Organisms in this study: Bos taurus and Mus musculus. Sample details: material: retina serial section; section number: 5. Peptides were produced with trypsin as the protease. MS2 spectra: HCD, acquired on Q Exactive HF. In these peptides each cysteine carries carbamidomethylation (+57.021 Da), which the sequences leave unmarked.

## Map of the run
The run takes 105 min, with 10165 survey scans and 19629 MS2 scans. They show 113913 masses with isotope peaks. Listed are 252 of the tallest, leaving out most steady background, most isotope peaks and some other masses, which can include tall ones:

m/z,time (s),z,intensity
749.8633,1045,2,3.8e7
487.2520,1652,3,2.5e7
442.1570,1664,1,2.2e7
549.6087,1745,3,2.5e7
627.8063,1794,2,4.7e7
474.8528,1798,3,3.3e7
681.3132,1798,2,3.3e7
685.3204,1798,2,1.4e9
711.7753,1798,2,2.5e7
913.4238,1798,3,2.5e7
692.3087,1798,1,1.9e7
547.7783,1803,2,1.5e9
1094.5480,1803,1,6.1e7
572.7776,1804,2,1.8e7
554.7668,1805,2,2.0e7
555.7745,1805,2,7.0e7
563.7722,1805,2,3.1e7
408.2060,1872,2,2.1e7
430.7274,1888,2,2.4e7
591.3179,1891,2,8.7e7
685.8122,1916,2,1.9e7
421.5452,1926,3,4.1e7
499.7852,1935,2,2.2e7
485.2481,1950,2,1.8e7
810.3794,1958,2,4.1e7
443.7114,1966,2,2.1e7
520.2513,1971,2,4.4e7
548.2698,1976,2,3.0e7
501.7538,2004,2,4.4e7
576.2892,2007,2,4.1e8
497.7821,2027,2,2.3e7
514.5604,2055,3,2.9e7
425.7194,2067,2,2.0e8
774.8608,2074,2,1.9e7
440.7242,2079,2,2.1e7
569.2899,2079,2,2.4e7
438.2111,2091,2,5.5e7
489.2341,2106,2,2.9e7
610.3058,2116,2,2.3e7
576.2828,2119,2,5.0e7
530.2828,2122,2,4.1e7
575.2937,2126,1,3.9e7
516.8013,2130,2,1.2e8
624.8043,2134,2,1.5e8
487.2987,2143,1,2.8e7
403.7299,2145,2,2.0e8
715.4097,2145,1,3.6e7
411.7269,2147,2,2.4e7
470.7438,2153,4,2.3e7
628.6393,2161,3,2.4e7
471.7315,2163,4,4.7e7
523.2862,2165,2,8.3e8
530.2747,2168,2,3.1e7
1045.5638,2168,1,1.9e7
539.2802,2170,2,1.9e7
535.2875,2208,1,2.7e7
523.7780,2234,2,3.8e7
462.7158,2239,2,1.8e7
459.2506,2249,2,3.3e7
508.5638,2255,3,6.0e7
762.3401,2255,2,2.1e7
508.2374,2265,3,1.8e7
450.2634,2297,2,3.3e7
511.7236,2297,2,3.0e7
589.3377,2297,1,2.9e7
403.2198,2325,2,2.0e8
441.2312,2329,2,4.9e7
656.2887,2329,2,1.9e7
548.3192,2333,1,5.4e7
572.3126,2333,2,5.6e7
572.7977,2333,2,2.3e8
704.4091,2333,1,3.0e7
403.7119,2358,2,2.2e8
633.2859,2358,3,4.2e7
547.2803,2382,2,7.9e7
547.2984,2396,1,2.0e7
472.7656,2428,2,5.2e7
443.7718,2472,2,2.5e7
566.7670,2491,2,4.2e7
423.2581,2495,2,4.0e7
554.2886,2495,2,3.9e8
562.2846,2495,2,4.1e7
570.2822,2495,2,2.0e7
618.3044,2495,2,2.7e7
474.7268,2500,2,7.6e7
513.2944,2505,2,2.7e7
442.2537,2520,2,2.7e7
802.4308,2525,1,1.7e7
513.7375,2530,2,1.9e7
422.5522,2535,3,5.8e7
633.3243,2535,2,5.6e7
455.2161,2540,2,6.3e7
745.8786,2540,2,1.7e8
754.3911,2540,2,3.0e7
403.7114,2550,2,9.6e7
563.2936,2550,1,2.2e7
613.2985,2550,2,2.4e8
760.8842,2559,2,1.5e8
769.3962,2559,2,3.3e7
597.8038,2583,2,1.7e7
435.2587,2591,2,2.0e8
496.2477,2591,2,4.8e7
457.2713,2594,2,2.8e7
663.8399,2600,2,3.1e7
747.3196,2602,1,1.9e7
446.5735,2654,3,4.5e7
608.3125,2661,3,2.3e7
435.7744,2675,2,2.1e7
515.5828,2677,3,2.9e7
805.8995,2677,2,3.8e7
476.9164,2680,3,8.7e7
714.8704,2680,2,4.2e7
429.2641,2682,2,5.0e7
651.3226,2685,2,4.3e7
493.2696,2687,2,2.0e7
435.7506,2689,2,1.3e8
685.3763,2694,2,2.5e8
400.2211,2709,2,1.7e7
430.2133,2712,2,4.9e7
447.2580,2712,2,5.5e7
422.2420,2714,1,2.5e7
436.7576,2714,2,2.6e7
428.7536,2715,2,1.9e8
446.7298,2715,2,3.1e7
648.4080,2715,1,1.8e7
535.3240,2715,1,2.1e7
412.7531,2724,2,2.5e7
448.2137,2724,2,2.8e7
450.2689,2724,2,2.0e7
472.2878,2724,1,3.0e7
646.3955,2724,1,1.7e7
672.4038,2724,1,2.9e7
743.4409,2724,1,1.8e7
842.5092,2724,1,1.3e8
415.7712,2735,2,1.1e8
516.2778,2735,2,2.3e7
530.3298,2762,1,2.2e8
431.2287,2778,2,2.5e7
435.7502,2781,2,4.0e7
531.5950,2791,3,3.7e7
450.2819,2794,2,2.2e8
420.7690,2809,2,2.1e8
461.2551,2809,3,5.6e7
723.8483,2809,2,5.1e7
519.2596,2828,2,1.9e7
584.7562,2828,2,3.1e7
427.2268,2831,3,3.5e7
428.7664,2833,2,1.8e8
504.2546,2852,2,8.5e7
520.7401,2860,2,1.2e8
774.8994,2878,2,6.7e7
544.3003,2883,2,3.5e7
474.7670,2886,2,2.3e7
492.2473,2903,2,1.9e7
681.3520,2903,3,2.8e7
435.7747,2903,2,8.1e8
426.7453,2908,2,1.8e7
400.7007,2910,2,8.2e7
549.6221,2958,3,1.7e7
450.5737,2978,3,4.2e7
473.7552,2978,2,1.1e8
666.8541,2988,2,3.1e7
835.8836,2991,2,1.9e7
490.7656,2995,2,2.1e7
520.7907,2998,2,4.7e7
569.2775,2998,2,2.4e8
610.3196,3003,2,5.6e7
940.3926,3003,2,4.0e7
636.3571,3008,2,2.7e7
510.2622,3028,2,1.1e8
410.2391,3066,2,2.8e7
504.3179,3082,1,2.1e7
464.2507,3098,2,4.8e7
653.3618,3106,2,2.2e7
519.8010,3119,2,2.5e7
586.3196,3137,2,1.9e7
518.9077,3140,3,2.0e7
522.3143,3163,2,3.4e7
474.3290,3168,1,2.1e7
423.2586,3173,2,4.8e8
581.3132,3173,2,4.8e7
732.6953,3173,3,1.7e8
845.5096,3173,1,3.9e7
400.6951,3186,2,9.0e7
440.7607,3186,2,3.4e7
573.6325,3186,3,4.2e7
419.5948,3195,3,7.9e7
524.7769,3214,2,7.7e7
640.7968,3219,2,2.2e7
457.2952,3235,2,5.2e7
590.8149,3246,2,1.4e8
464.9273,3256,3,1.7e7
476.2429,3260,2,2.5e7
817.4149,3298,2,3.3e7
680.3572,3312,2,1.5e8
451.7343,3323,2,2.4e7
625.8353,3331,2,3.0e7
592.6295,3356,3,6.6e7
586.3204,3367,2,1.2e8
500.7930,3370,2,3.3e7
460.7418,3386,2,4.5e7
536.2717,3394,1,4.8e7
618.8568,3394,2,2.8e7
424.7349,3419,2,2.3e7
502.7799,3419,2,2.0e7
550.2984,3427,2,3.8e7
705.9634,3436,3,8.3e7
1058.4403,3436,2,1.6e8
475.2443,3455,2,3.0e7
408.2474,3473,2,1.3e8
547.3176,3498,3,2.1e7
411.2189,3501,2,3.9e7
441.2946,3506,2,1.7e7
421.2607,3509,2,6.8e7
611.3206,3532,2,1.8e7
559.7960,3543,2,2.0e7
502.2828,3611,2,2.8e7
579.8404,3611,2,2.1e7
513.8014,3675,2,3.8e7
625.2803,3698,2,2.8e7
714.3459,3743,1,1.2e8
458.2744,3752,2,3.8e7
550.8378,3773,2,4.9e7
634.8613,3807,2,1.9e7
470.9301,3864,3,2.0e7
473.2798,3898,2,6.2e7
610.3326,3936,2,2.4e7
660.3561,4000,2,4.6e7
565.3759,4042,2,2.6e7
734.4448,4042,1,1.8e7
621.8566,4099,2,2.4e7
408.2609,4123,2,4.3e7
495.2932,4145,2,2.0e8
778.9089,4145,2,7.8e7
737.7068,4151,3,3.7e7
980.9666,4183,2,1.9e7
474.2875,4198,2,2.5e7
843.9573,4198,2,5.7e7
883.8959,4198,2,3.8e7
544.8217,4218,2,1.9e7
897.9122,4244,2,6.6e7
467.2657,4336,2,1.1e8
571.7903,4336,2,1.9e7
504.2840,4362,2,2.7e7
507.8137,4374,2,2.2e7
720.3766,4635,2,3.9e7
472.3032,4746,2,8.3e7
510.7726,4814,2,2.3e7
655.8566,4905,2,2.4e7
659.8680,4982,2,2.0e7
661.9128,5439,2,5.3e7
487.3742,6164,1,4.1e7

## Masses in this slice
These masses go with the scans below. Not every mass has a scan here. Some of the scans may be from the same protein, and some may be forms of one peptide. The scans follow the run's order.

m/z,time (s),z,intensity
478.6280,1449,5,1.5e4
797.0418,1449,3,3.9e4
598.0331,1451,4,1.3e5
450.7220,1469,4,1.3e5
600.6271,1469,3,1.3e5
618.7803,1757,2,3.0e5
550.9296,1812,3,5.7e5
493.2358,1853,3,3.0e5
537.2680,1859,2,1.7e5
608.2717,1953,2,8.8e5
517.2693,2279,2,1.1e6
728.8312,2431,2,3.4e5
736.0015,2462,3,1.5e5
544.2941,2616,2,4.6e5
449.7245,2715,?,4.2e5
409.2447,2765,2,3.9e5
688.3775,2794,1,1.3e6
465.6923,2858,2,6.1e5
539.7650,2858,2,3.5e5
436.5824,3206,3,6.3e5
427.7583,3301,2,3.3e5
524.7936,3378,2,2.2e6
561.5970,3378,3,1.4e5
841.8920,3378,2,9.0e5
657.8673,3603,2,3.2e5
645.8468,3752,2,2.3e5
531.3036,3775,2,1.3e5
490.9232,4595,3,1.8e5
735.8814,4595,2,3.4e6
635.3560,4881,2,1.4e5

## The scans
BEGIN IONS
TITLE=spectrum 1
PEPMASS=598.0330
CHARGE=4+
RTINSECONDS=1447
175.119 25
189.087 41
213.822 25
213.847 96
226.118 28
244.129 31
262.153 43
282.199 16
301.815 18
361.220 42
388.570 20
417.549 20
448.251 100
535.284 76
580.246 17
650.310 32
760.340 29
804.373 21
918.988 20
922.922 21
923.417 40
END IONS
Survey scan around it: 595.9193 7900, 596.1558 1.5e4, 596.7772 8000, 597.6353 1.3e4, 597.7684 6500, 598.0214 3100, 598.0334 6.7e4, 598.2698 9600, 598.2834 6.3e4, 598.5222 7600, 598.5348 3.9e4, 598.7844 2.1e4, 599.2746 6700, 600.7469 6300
Candidate peptides:
  TSLDKPTEHTKEEENDSSVSR [0.90]
Protein: Sentrin-specific protease 7 (Senp7, Q8BUH8)
What each peak is:
| m/z | ion |
|---|---|
| 175.119 | y1 |
| 262.153 | y2 |
| 361.220 | y3 |
| 448.251 | y4 |
| 535.284 | y5 |
| 650.310 | y6 |
| 922.922 | y16^2+ |
| 189.087 | b2 |
| 244.129 | internal-DK |
| 923.417 | y16^2+ isotope |

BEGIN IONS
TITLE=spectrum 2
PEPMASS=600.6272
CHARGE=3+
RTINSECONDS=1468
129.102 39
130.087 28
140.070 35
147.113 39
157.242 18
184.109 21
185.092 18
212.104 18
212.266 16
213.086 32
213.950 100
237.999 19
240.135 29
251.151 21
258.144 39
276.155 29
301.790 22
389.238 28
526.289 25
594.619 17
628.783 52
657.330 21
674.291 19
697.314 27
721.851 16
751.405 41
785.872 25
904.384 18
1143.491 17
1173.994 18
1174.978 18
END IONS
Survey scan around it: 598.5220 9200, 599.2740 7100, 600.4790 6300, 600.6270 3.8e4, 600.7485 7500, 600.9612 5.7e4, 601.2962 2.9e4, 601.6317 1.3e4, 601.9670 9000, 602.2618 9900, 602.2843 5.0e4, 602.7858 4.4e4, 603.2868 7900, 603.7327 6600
Candidate peptides:
  QTEQYRDQPQHLEK [0.99]
Protein: Pleckstrin homology domain-containing family A member 7 (Plekha7, Q3UIL6)
What each peak is:
| m/z | ion |
|---|---|
| 147.113 | y1 |
| 276.155 | y2 |
| 389.238 | y3 |
| 526.289 | y4 |
| 751.405 | y6 |
| 657.330 | y10^2+ |
| 785.872 | y12^2+ |
| 129.102 | y1-18 |
| 130.087 | y1-17 |
| 258.144 | y2-18 |
| 212.104 | b2-18 |
| 213.086 | b2-17 |
| 904.384 | b7-17 |
| 628.783 | b10-18^2+ |
| 697.314 | b11-18^2+ |
| 594.619 | p-18^3+ |
| 251.151 | internal-HL |

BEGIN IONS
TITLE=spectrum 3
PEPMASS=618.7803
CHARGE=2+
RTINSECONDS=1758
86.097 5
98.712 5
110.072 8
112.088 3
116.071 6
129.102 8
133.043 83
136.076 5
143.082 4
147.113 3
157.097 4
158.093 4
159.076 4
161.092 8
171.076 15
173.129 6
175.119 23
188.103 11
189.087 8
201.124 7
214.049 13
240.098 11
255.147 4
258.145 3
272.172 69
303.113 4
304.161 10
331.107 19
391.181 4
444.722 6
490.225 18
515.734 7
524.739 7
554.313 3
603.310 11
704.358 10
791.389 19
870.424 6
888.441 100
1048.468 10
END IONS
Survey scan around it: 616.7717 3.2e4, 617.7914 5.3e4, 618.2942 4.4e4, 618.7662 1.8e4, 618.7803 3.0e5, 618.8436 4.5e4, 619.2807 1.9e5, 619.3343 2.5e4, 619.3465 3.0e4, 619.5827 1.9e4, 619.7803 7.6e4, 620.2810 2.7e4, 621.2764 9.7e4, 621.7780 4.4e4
Candidate peptides:
  STCPSTLGEER [0.99]
Protein: Probable thioesterase PNKD (Pnkd, Q69ZP3)
What each peak is:
| m/z | ion |
|---|---|
| 175.119 | y1 |
| 304.161 | y2 |
| 490.225 | y4 |
| 603.310 | y5 |
| 704.358 | y6 |
| 791.389 | y7 |
| 888.441 | y8 |
| 444.722 | y8^2+ |
| 1048.468 | y9 |
| 524.739 | y9^2+ |
| 189.087 | b2 |
| 158.093 | y1-17 |
| 870.424 | y8-18 |
| 515.734 | y9-18^2+ |
| 171.076 | b2-18 |
| 331.107 | b3-18 |
| 161.092 | a2 |
| 86.097 | imm(L/I) |
| 112.088 | imm(R-17) |
| 133.043 | imm(C(cam)) |

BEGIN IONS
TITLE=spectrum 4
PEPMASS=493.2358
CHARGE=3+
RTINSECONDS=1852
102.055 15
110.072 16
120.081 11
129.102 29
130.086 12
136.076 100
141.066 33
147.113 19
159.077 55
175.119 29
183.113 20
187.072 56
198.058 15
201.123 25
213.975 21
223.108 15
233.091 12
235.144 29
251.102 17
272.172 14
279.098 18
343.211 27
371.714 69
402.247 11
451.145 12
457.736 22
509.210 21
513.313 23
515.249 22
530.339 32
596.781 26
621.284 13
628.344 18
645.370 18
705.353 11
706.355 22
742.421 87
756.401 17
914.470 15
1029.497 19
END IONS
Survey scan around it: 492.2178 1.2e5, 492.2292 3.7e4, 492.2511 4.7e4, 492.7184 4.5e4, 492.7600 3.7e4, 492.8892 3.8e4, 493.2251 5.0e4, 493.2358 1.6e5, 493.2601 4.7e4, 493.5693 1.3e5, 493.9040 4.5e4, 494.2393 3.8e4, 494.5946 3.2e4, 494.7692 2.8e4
Candidate peptides:
  GEVYDGDPDKVQR [0.99]
Protein: Mitochondrial import inner membrane translocase subunit TIM44 (Timm44, O35857)
What each peak is:
| m/z | ion |
|---|---|
| 175.119 | y1 |
| 402.247 | y3 |
| 530.339 | y4 |
| 645.370 | y5 |
| 742.421 | y6 |
| 371.714 | y6^2+ |
| 914.470 | y8 |
| 457.736 | y8^2+ |
| 1029.497 | y9 |
| 515.249 | y9^2+ |
| 596.781 | y10^2+ |
| 187.072 | b2 |
| 513.313 | y4-17 |
| 628.344 | y5-17 |
| 159.077 | a2 |
| 251.102 | internal-YD-28 |
| 279.098 | internal-YD |
| 451.145 | internal-YDGD |
| 102.055 | imm(E) |
| 136.076 | imm(Y) |

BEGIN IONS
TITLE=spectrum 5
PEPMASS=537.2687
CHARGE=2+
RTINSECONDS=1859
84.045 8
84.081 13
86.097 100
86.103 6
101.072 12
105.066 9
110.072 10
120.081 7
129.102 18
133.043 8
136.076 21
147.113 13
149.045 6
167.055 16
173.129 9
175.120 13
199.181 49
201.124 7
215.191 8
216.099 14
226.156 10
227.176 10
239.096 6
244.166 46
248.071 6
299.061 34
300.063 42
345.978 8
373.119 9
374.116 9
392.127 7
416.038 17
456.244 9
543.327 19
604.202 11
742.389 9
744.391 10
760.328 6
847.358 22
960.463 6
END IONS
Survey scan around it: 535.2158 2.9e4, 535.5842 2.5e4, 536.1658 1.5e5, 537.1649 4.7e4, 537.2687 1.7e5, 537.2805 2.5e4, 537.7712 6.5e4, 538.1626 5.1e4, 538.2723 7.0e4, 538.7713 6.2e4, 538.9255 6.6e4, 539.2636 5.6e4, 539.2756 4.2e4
Candidate peptides:
  ILSGSCPDPK [0.99]
Protein: Deubiquitinating protein VCPIP1 (Vcpip1, Q8CDG3)
What each peak is:
| m/z | ion |
|---|---|
| 147.113 | y1 |
| 244.166 | y2 |
| 456.244 | y4 |
| 760.328 | y7 |
| 847.358 | y8 |
| 227.176 | b2 |
| 129.102 | y1-18 |
| 226.156 | y2-18 |
| 199.181 | a2 |
| 173.129 | internal-LS-28 |
| 201.124 | internal-LS |
| 248.071 | internal-SC |
| 373.119 | internal-CPD |
| 84.081 | imm(K-17) |
| 86.097 | imm(L/I) |
| 133.043 | imm(C(cam)) |

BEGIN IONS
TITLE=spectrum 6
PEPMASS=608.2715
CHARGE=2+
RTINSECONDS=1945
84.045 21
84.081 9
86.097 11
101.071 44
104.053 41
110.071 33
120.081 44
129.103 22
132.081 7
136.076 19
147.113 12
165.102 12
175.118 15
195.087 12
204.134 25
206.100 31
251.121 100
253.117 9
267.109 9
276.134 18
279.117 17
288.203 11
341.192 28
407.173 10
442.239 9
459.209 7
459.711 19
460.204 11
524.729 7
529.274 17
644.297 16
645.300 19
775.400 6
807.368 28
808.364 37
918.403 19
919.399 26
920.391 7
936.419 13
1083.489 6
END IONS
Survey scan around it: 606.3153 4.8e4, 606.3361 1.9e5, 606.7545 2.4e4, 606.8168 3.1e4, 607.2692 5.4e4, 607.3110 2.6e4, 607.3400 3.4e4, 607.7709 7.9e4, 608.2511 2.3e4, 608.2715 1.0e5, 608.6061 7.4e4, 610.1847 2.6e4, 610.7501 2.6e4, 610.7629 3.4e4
Candidate peptides:
  FMQYDHVM[Oxidation]K as its M+1 isotope [0.95]
Protein: KIAA0825 (MCTP1, A0AAA9SYN2, Bos taurus)
What each peak is:
| m/z | ion |
|---|---|
| 147.113 | y1 |
| 645.300 | y5 |
| 808.364 | y6 |
| 936.419 | y7 |
| 279.117 | b2 |
| 407.173 | b3 |
| 129.103 | y1-18 |
| 918.403 | y7-18 |
| 919.399 | y7-17 |
| 459.711 | y7-18^2+ |
| 460.204 | y7-17^2+ |
| 251.121 | a2 |
| 84.045 | imm(Q-17) |
| 84.081 | imm(K-17) |
| 101.071 | imm(Q) |
| 104.053 | imm(M) |
| 110.071 | imm(H) |
| 120.081 | imm(F) |
| 136.076 | imm(Y) |

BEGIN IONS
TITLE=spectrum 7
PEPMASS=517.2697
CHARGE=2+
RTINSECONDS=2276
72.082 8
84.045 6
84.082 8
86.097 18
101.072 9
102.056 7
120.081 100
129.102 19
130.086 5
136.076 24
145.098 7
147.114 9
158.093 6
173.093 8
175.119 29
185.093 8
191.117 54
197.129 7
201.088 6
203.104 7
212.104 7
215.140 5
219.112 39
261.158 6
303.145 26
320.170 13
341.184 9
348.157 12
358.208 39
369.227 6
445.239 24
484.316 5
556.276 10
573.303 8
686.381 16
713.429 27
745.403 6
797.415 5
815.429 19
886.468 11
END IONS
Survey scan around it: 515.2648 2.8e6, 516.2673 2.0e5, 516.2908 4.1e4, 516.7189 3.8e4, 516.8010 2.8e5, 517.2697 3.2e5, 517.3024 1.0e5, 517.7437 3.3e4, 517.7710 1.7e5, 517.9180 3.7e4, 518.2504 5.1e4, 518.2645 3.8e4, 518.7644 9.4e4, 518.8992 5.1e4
Candidate peptides:
  FAELQSPNK [0.99]
Protein: Cytosolic non-specific dipeptidase (Cndp2, Q9D1A2)
What each peak is:
| m/z | ion |
|---|---|
| 147.114 | y1 |
| 261.158 | y2 |
| 358.208 | y3 |
| 445.239 | y4 |
| 573.303 | y5 |
| 686.381 | y6 |
| 815.429 | y7 |
| 886.468 | y8 |
| 219.112 | b2 |
| 348.157 | b3 |
| 129.102 | y1-18 |
| 130.086 | y1-17 |
| 341.184 | y3-17 |
| 556.276 | y5-17 |
| 797.415 | y7-18 |
| 191.117 | a2 |
| 173.093 | internal-AE-28 |
| 185.093 | internal-SP |
| 201.088 | internal-AE |
| 212.104 | internal-PN |
| 84.045 | imm(E-18) |
| 84.082 | imm(K-17) |
| 86.097 | imm(L/I) |
| 101.072 | imm(Q) |
| 102.056 | imm(E) |
| 120.081 | imm(F) |

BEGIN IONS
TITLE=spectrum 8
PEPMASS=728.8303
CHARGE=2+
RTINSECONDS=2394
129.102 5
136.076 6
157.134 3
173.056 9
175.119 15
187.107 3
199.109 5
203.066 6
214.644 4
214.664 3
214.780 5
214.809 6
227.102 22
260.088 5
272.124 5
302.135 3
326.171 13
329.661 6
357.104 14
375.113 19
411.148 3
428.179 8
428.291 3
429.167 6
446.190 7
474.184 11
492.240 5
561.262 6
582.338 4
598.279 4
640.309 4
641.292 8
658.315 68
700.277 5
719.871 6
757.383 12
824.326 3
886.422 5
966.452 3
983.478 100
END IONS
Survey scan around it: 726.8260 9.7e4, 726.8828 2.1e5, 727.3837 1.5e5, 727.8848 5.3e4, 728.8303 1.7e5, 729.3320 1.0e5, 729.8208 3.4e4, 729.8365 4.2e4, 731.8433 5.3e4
Candidate peptides:
  GDSDVPEVPPSSDR [0.99]
Protein: Phosphatidate cytidylyltransferase 1 (Cds1, P98191)
What each peak is:
| m/z | ion |
|---|---|
| 175.119 | y1 |
| 561.262 | y5 |
| 658.315 | y6 |
| 757.383 | y7 |
| 886.422 | y8 |
| 983.478 | y9 |
| 492.240 | y9^2+ |
| 173.056 | b2 |
| 260.088 | b3 |
| 375.113 | b4 |
| 474.184 | b5 |
| 700.277 | b7 |
| 640.309 | y6-18 |
| 641.292 | y6-17 |
| 966.452 | y9-17 |
| 357.104 | b4-18 |
| 446.190 | a5 |
| 199.109 | internal-PE-28 |
| 203.066 | internal-DS |
| 227.102 | internal-PE |
| 272.124 | internal-PSS |
| 302.135 | internal-SDV |
| 326.171 | internal-VPE |

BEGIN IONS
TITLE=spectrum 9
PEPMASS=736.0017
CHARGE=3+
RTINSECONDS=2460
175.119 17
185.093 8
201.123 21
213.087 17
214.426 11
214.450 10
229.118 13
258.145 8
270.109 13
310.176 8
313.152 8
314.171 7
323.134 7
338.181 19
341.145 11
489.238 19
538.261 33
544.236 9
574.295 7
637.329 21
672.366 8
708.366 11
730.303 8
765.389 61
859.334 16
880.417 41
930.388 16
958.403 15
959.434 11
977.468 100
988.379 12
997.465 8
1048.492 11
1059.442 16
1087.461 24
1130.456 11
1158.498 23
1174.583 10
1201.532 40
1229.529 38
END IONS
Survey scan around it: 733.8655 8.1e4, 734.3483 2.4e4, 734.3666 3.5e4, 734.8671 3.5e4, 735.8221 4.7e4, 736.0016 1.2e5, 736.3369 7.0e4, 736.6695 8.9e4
Candidate peptides:
  VEEGREEEEAAPDGAVAEYR [0.99]
Protein: Spliceosome-associated protein CWC27 homolog (Cwc27, Q3TKY6)
What each peak is:
| m/z | ion |
|---|---|
| 175.119 | y1 |
| 338.181 | y2 |
| 538.261 | y4 |
| 637.329 | y5 |
| 708.366 | y6 |
| 765.389 | y7 |
| 880.417 | y8 |
| 977.468 | y9 |
| 489.238 | y9^2+ |
| 229.118 | b2 |
| 958.403 | b8 |
| 1087.461 | b9 |
| 544.236 | b9^2+ |
| 1158.498 | b10 |
| 1229.529 | b11 |
| 201.123 | a2 |
| 1201.532 | a11 |
| 185.093 | internal-PD-28 |
| 213.087 | internal-PD |
| 270.109 | internal-PDG |
| 341.145 | internal-APDG |

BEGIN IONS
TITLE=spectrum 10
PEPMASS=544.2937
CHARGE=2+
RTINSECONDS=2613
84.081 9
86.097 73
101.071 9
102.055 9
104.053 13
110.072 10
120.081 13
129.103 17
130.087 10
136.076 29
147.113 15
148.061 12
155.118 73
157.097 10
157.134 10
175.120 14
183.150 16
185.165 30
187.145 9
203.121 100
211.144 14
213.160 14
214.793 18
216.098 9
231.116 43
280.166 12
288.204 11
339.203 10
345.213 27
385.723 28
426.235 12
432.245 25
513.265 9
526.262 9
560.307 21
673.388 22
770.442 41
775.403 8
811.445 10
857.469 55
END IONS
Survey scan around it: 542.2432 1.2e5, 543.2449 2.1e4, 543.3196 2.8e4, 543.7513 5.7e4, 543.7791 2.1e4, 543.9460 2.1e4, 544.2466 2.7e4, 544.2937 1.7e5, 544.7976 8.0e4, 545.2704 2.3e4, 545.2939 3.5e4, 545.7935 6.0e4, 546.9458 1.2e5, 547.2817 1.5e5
Candidate peptides:
  VMSPLQSPTK [0.99]
Protein: Pleckstrin homology domain-containing family A member 7 (Plekha7, Q3UIL6)
What each peak is:
| m/z | ion |
|---|---|
| 147.113 | y1 |
| 345.213 | y3 |
| 432.245 | y4 |
| 560.307 | y5 |
| 673.388 | y6 |
| 770.442 | y7 |
| 385.723 | y7^2+ |
| 857.469 | y8 |
| 231.116 | b2 |
| 129.103 | y1-18 |
| 130.087 | y1-17 |
| 203.121 | a2 |
| 183.150 | internal-PL-28 |
| 211.144 | internal-PL |
| 216.098 | internal-QS |
| 339.203 | internal-PLQ |
| 426.235 | internal-SPLQ |
| 84.081 | imm(K-17) |
| 86.097 | imm(L/I) |
| 101.071 | imm(Q) |
| 104.053 | imm(M) |

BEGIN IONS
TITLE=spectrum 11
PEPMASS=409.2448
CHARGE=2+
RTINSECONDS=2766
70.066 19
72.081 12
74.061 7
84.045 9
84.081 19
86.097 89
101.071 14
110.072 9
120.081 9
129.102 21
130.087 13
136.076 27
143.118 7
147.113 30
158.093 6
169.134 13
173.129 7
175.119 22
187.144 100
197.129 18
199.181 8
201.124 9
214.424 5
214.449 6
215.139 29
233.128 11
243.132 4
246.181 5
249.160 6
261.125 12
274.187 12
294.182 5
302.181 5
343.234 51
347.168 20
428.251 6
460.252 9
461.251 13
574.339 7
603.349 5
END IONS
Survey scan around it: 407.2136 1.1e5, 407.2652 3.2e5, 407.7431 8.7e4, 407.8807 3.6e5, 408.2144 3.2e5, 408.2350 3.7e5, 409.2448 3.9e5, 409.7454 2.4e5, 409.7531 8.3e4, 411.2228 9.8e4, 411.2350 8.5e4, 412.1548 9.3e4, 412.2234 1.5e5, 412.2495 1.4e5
Candidate peptides:
  TLPYPVK [0.90]
Protein: Very-long-chain (3R)-3-hydroxyacyl-CoA dehydratase 3 (Hacd3, Q8K2C9)
What each peak is:
| m/z | ion |
|---|---|
| 147.113 | y1 |
| 246.181 | y2 |
| 343.234 | y3 |
| 603.349 | y5 |
| 302.181 | y5^2+ |
| 215.139 | b2 |
| 129.102 | y1-18 |
| 130.087 | y1-17 |
| 197.129 | b2-18 |
| 294.182 | b3-18 |
| 74.061 | a1 |
| 187.144 | a2 |
| 233.128 | internal-PY-28 |
| 261.125 | internal-PY |
| 70.066 | imm(P) |
| 72.081 | imm(V) |
| 84.081 | imm(K-17) |
| 86.097 | imm(L/I) |
| 136.076 | imm(Y) |

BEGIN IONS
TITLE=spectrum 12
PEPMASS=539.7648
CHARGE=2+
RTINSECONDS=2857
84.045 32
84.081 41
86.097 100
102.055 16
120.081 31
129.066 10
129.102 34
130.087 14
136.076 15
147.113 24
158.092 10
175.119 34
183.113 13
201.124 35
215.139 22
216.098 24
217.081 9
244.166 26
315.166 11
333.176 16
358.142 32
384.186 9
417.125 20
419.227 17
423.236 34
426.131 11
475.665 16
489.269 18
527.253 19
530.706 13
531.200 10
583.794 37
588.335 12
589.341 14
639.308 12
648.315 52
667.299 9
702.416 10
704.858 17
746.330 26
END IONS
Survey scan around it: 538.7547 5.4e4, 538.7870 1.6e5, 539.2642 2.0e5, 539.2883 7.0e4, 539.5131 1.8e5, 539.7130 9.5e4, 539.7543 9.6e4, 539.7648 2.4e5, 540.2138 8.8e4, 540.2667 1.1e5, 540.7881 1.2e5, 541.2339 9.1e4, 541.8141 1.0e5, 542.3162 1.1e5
Candidate peptides:
  TNMVDLCPK as its M+1 isotope [0.25]
  TVPTEAM[Oxidation]WK [0.10]
Different peptides fit this precursor.
Protein: Sentrin-specific protease 7 (Senp7, Q8BUH8), if the peptide is right
What each peak is (best match):
| m/z | ion |
|---|---|
| 147.113 | y1 |
| 244.166 | y2 |
| 216.098 | b2 |
| 129.102 | y1-18 |
| 130.087 | y1-17 |
| 84.081 | imm(K-17) |
| 86.097 | imm(L/I) |

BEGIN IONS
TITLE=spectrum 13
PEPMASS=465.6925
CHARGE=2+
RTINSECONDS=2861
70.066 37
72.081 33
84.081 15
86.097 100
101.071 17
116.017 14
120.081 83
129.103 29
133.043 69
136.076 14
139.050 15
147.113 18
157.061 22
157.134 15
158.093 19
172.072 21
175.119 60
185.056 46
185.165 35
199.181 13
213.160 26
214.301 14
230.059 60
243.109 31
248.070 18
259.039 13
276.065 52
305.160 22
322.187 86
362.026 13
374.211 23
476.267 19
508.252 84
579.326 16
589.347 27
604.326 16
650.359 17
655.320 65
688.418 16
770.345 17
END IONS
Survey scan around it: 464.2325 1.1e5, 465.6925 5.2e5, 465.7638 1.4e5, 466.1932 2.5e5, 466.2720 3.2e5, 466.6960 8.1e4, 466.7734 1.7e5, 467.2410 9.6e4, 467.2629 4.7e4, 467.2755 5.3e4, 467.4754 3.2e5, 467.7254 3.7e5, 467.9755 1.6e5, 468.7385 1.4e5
Candidate peptides:
  CDFGEFR [0.99]
Protein: Diacylglycerol kinase epsilon (Dgke, Q9R1C6)
What each peak is:
| m/z | ion |
|---|---|
| 175.119 | y1 |
| 322.187 | y2 |
| 508.252 | y4 |
| 655.320 | y5 |
| 770.345 | y6 |
| 276.065 | b2 |
| 158.093 | y1-17 |
| 305.160 | y2-17 |
| 133.043 | a1 |
| 248.070 | a2 |
| 120.081 | imm(F) |
Probably mixed in: NGAVIMAVR (2+), giving b2 172.072, b3 243.109, y4 476.267, y5 589.347, y6 688.418

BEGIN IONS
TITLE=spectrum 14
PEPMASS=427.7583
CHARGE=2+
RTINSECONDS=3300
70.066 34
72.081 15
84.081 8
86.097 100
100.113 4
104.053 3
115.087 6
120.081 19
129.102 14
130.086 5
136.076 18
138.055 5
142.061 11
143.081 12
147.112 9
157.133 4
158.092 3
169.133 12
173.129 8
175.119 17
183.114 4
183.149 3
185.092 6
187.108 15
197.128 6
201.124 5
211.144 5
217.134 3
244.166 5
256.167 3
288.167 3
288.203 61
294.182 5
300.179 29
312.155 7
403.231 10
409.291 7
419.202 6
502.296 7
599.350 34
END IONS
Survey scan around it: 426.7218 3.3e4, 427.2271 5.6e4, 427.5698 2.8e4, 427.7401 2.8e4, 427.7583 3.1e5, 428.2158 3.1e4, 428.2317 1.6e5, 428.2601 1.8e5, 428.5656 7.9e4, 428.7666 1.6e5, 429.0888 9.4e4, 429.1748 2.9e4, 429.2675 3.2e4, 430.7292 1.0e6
Candidate peptides:
  AAIPVDLR [0.99]
Protein: General transcription factor 3C polypeptide 5 (Gtf3c5, Q8R2T8)
What each peak is:
| m/z | ion |
|---|---|
| 175.119 | y1 |
| 288.203 | y2 |
| 403.231 | y3 |
| 502.296 | y4 |
| 599.350 | y5 |
| 300.179 | y5^2+ |
| 143.081 | b2 |
| 256.167 | b3 |
| 158.092 | y1-17 |
| 115.087 | a2 |
| 169.133 | internal-PV-28 |
| 183.149 | internal-IP-28 |
| 197.128 | internal-PV |
| 211.144 | internal-IP |
| 312.155 | internal-PVD |
| 70.066 | imm(P) |
| 72.081 | imm(V) |
| 86.097 | imm(L/I) |

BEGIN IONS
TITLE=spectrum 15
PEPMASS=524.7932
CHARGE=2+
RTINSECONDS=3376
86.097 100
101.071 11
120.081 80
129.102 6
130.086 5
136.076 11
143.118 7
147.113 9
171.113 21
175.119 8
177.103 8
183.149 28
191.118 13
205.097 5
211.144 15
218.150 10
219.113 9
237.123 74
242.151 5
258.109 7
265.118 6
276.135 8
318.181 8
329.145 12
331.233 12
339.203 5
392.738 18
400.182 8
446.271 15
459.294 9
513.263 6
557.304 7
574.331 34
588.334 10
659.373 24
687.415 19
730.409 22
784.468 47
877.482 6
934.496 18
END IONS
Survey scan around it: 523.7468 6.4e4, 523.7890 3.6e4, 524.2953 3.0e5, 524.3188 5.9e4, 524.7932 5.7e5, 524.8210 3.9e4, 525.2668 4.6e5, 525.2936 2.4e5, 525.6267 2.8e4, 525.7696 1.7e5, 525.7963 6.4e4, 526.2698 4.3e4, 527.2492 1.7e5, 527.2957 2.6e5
Candidate peptides:
  TYPLQGLTR [0.95]
Protein: Cell adhesion molecule 1 (Cadm1, Q8R5M8)
What each peak is:
| m/z | ion |
|---|---|
| 175.119 | y1 |
| 446.271 | y4 |
| 574.331 | y5 |
| 687.415 | y6 |
| 784.468 | y7 |
| 392.738 | y7^2+ |
| 265.118 | b2 |
| 557.304 | y5-17 |
| 237.123 | a2 |
| 143.118 | internal-GL-28 |
| 171.113 | internal-GL |
| 183.149 | internal-PL-28 |
| 211.144 | internal-PL |
| 242.151 | internal-LQ |
| 339.203 | internal-PLQ |
| 86.097 | imm(L/I) |
| 101.071 | imm(Q) |
| 136.076 | imm(Y) |

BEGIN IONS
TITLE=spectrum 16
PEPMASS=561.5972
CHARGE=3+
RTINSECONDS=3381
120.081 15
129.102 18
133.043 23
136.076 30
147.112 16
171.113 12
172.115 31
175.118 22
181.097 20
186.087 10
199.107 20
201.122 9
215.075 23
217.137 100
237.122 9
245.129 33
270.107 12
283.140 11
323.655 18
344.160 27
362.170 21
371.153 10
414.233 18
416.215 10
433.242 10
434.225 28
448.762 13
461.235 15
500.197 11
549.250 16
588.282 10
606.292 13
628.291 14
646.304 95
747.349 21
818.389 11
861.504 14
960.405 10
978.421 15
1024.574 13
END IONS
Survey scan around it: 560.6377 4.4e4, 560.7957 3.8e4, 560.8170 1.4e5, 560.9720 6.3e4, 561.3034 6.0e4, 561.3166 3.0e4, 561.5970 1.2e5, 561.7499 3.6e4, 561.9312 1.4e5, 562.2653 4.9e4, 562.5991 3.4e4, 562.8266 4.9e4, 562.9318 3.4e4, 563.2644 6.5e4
Candidate peptides:
  MLPTYVCATPDGTEK [0.99]
Protein: Hexokinase-2 (Hk2, O08528)
What each peak is:
| m/z | ion |
|---|---|
| 147.112 | y1 |
| 434.225 | y4 |
| 549.250 | y5 |
| 646.304 | y6 |
| 323.655 | y6^2+ |
| 747.349 | y7 |
| 818.389 | y8 |
| 978.421 | y9 |
| 245.129 | b2 |
| 606.292 | b5 |
| 129.102 | y1-18 |
| 416.215 | y4-18 |
| 628.291 | y6-18 |
| 960.405 | y9-18 |
| 588.282 | b5-18 |
| 217.137 | a2 |
| 171.113 | internal-PT-28 |
| 181.097 | internal-PT-18 |
| 199.107 | internal-PT |
| 270.107 | internal-PDG |
| 344.160 | internal-PTY-18 |
| 362.170 | internal-PTY |
| 371.153 | internal-TPDG |
| 461.235 | internal-PTYV |
| 500.197 | internal-PDGTE |
| 133.043 | imm(C(cam)) |
| 136.076 | imm(Y) |

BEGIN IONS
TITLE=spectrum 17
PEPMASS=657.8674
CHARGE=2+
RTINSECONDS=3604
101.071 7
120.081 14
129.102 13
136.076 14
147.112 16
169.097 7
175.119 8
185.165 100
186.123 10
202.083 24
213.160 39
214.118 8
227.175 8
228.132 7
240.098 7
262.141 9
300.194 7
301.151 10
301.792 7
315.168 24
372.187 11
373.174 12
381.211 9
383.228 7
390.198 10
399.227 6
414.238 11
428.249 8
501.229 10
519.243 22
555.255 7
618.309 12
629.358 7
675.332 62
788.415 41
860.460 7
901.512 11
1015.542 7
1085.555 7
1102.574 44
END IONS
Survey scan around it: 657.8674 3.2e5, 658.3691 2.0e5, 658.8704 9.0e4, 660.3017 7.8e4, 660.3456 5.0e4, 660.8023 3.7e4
Candidate peptides:
  IVSNLLGVEQDK [0.99]
Protein: Steroid hormone receptor ERR2 (Esrrb, Q61539)
What each peak is:
| m/z | ion |
|---|---|
| 147.112 | y1 |
| 262.141 | y2 |
| 390.198 | y3 |
| 519.243 | y4 |
| 618.309 | y5 |
| 675.332 | y6 |
| 788.415 | y7 |
| 1015.542 | y9 |
| 1102.574 | y10 |
| 213.160 | b2 |
| 300.194 | b3 |
| 414.238 | b4 |
| 129.102 | y1-18 |
| 372.187 | y3-18 |
| 373.174 | y3-17 |
| 501.229 | y4-18 |
| 1085.555 | y10-17 |
| 185.165 | a2 |
| 202.083 | internal-SN |
| 227.175 | internal-LL |
| 301.151 | internal-VSN |
| 315.168 | internal-SNL |
| 399.227 | internal-LGVE |
| 428.249 | internal-SNLL |
| 101.071 | imm(Q) |

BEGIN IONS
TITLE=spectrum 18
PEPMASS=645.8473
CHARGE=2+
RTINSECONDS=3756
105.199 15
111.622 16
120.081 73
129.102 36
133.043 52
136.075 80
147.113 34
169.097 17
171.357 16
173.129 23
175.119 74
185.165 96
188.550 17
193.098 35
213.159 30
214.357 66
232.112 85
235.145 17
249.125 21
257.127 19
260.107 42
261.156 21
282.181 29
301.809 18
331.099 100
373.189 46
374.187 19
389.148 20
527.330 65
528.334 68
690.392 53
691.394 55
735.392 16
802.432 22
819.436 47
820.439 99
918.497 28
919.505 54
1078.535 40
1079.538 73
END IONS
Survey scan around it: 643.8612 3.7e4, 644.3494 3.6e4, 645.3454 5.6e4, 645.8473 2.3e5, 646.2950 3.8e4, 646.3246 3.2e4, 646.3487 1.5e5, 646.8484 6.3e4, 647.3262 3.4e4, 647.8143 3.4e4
Candidate peptides:
  LVCVEYPGVVR [0.99]
Protein: General transcription factor 3C polypeptide 5 (Gtf3c5, Q8R2T8)
What each peak is:
| m/z | ion |
|---|---|
| 175.119 | y1 |
| 527.330 | y5 |
| 690.392 | y6 |
| 819.436 | y7 |
| 918.497 | y8 |
| 1078.535 | y9 |
| 213.159 | b2 |
| 373.189 | b3 |
| 185.165 | a2 |
| 389.148 | internal-CVE |
| 133.043 | imm(C(cam)) |
| 136.075 | imm(Y) |

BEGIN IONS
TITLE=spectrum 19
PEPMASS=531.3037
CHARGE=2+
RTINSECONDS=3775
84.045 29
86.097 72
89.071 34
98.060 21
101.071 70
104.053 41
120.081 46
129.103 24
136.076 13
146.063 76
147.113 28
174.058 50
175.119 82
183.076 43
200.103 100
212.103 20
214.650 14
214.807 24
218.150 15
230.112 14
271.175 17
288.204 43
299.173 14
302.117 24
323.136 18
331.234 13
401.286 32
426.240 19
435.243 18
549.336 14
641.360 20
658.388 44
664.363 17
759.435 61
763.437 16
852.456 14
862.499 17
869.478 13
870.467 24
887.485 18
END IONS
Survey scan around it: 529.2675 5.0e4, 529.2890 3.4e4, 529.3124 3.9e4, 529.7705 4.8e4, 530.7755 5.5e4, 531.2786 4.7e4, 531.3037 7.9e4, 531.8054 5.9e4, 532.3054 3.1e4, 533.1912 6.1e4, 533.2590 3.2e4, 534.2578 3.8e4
Candidate peptides:
  AQVVDAFLAK [0.99]
Protein: Conserved oligomeric Golgi complex subunit 6 (Cog6, Q8R3I3)
What each peak is:
| m/z | ion |
|---|---|
| 147.113 | y1 |
| 218.150 | y2 |
| 331.234 | y3 |
| 549.336 | y5 |
| 664.363 | y6 |
| 763.437 | y7 |
| 862.499 | y8 |
| 200.103 | b2 |
| 299.173 | b3 |
| 129.103 | y1-18 |
| 183.076 | b2-17 |
| 271.175 | a3 |
| 84.045 | imm(Q-17) |
| 86.097 | imm(L/I) |
| 101.071 | imm(Q) |
| 120.081 | imm(F) |

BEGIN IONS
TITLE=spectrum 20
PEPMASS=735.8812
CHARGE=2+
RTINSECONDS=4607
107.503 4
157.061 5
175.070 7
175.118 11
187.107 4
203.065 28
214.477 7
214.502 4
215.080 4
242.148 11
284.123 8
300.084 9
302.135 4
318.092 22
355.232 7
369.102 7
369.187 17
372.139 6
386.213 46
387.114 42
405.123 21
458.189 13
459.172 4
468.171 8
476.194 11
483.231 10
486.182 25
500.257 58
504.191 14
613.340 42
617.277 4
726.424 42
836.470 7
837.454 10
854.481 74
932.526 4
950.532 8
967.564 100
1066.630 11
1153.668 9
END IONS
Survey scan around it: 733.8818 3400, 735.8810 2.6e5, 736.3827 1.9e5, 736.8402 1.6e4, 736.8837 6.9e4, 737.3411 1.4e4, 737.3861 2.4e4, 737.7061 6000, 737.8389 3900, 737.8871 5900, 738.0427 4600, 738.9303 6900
Candidate peptides:
  SDDSVIQLLNPNR [0.99]
Protein: Cell adhesion molecule 1 (Cadm1, Q8R5M8)
What each peak is:
| m/z | ion |
|---|---|
| 175.118 | y1 |
| 386.213 | y3 |
| 500.257 | y4 |
| 613.340 | y5 |
| 726.424 | y6 |
| 854.481 | y7 |
| 967.564 | y8 |
| 1066.630 | y9 |
| 1153.668 | y10 |
| 203.065 | b2 |
| 318.092 | b3 |
| 405.123 | b4 |
| 504.191 | b5 |
| 617.277 | b6 |
| 369.187 | y3-17 |
| 483.231 | y4-17 |
| 837.454 | y7-17 |
| 950.532 | y8-17 |
| 300.084 | b3-18 |
| 387.114 | b4-18 |
| 486.182 | b5-18 |
| 175.070 | a2 |
| 476.194 | a5 |
| 187.107 | internal-SV |
| 242.148 | internal-IQ |
| 284.123 | internal-DSV-18 |
| 302.135 | internal-DSV |
| 355.232 | internal-IQL |

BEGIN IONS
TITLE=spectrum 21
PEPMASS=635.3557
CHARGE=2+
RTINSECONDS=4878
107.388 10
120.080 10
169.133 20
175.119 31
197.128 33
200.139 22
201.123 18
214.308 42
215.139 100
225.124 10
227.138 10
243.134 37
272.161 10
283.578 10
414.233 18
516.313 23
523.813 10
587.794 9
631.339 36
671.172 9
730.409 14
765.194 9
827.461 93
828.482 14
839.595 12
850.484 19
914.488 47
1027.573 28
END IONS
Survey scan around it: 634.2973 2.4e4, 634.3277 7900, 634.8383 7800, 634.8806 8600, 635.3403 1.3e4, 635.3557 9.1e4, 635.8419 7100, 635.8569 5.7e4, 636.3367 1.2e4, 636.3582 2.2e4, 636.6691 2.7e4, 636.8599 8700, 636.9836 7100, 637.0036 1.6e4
Candidate peptides:
  EILSPVDIIDR [0.99]
Protein: Phospholipid phosphatase 3 (Plpp3, Q99JY8)
What each peak is:
| m/z | ion |
|---|---|
| 175.119 | y1 |
| 516.313 | y4 |
| 631.339 | y5 |
| 730.409 | y6 |
| 827.461 | y7 |
| 414.233 | y7^2+ |
| 914.488 | y8 |
| 1027.573 | y9 |
| 243.134 | b2 |
| 225.124 | b2-18 |
| 215.139 | a2 |
| 169.133 | internal-PV-28 |
| 197.128 | internal-PV |
| 201.123 | internal-LS |

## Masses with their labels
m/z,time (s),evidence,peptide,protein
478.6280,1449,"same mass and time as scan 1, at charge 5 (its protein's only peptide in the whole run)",TSLDKPTEHTKEEENDSSVSR,Senp7 (rests on one peptide)
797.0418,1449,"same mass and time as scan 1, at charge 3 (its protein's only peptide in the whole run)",TSLDKPTEHTKEEENDSSVSR,Senp7 (rests on one peptide)
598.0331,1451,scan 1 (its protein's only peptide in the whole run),TSLDKPTEHTKEEENDSSVSR,Senp7 (rests on one peptide)
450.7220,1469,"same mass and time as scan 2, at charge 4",QTEQYRDQPQHLEK,Plekha7
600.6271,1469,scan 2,QTEQYRDQPQHLEK,Plekha7
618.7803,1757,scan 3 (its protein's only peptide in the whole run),STCPSTLGEER,Pnkd (rests on one peptide)
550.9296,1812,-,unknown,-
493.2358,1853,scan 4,GEVYDGDPDKVQR,Timm44
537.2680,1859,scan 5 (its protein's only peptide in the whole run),ILSGSCPDPK,Vcpip1 (rests on one peptide)
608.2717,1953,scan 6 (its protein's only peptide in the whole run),FMQYDHVM[Oxidation]K as its M+1 isotope,MCTP1 (rests on one peptide)
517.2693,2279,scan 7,FAELQSPNK,Cndp2
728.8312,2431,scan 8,GDSDVPEVPPSSDR,Cds1
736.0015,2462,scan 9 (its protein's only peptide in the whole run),VEEGREEEEAAPDGAVAEYR,Cwc27 (rests on one peptide)
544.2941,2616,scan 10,VMSPLQSPTK,Plekha7
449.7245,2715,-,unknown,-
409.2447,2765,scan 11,TLPYPVK,Hacd3
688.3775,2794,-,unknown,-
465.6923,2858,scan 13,CDFGEFR,Dgke
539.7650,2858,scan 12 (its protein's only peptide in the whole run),TNMVDLCPK as its M+1 isotope (only a guess),"Senp7, if the peptide is right (rests on one peptide)"
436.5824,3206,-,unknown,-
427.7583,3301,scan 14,AAIPVDLR,Gtf3c5
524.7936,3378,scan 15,TYPLQGLTR,Cadm1
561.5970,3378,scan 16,MLPTYVCATPDGTEK,Hk2
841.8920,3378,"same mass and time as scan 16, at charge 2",MLPTYVCATPDGTEK,Hk2
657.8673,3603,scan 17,IVSNLLGVEQDK,Esrrb
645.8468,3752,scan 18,LVCVEYPGVVR,Gtf3c5
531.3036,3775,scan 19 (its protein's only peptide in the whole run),AQVVDAFLAK,Cog6 (rests on one peptide)
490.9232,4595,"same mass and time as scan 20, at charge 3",SDDSVIQLLNPNR,Cadm1
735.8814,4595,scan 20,SDDSVIQLLNPNR,Cadm1
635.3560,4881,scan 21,EILSPVDIIDR,Plpp3

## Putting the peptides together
- Scans 2 and 10: 2 peptides of Pleckstrin homology domain-containing family A member 7 (Plekha7, Q3UIL6). These scans cover residues 729-742 and 898-907 of its 1118 residues.
- Scans 14 and 18: 2 peptides of General transcription factor 3C polypeptide 5 (Gtf3c5, Q8R2T8). These scans cover residues 12-19 and 24-34 of its 520 residues.
- Scans 15 and 20: 2 peptides of Cell adhesion molecule 1 (Cadm1, Q8R5M8). These scans cover residues 72-84 and 253-261 of its 456 residues.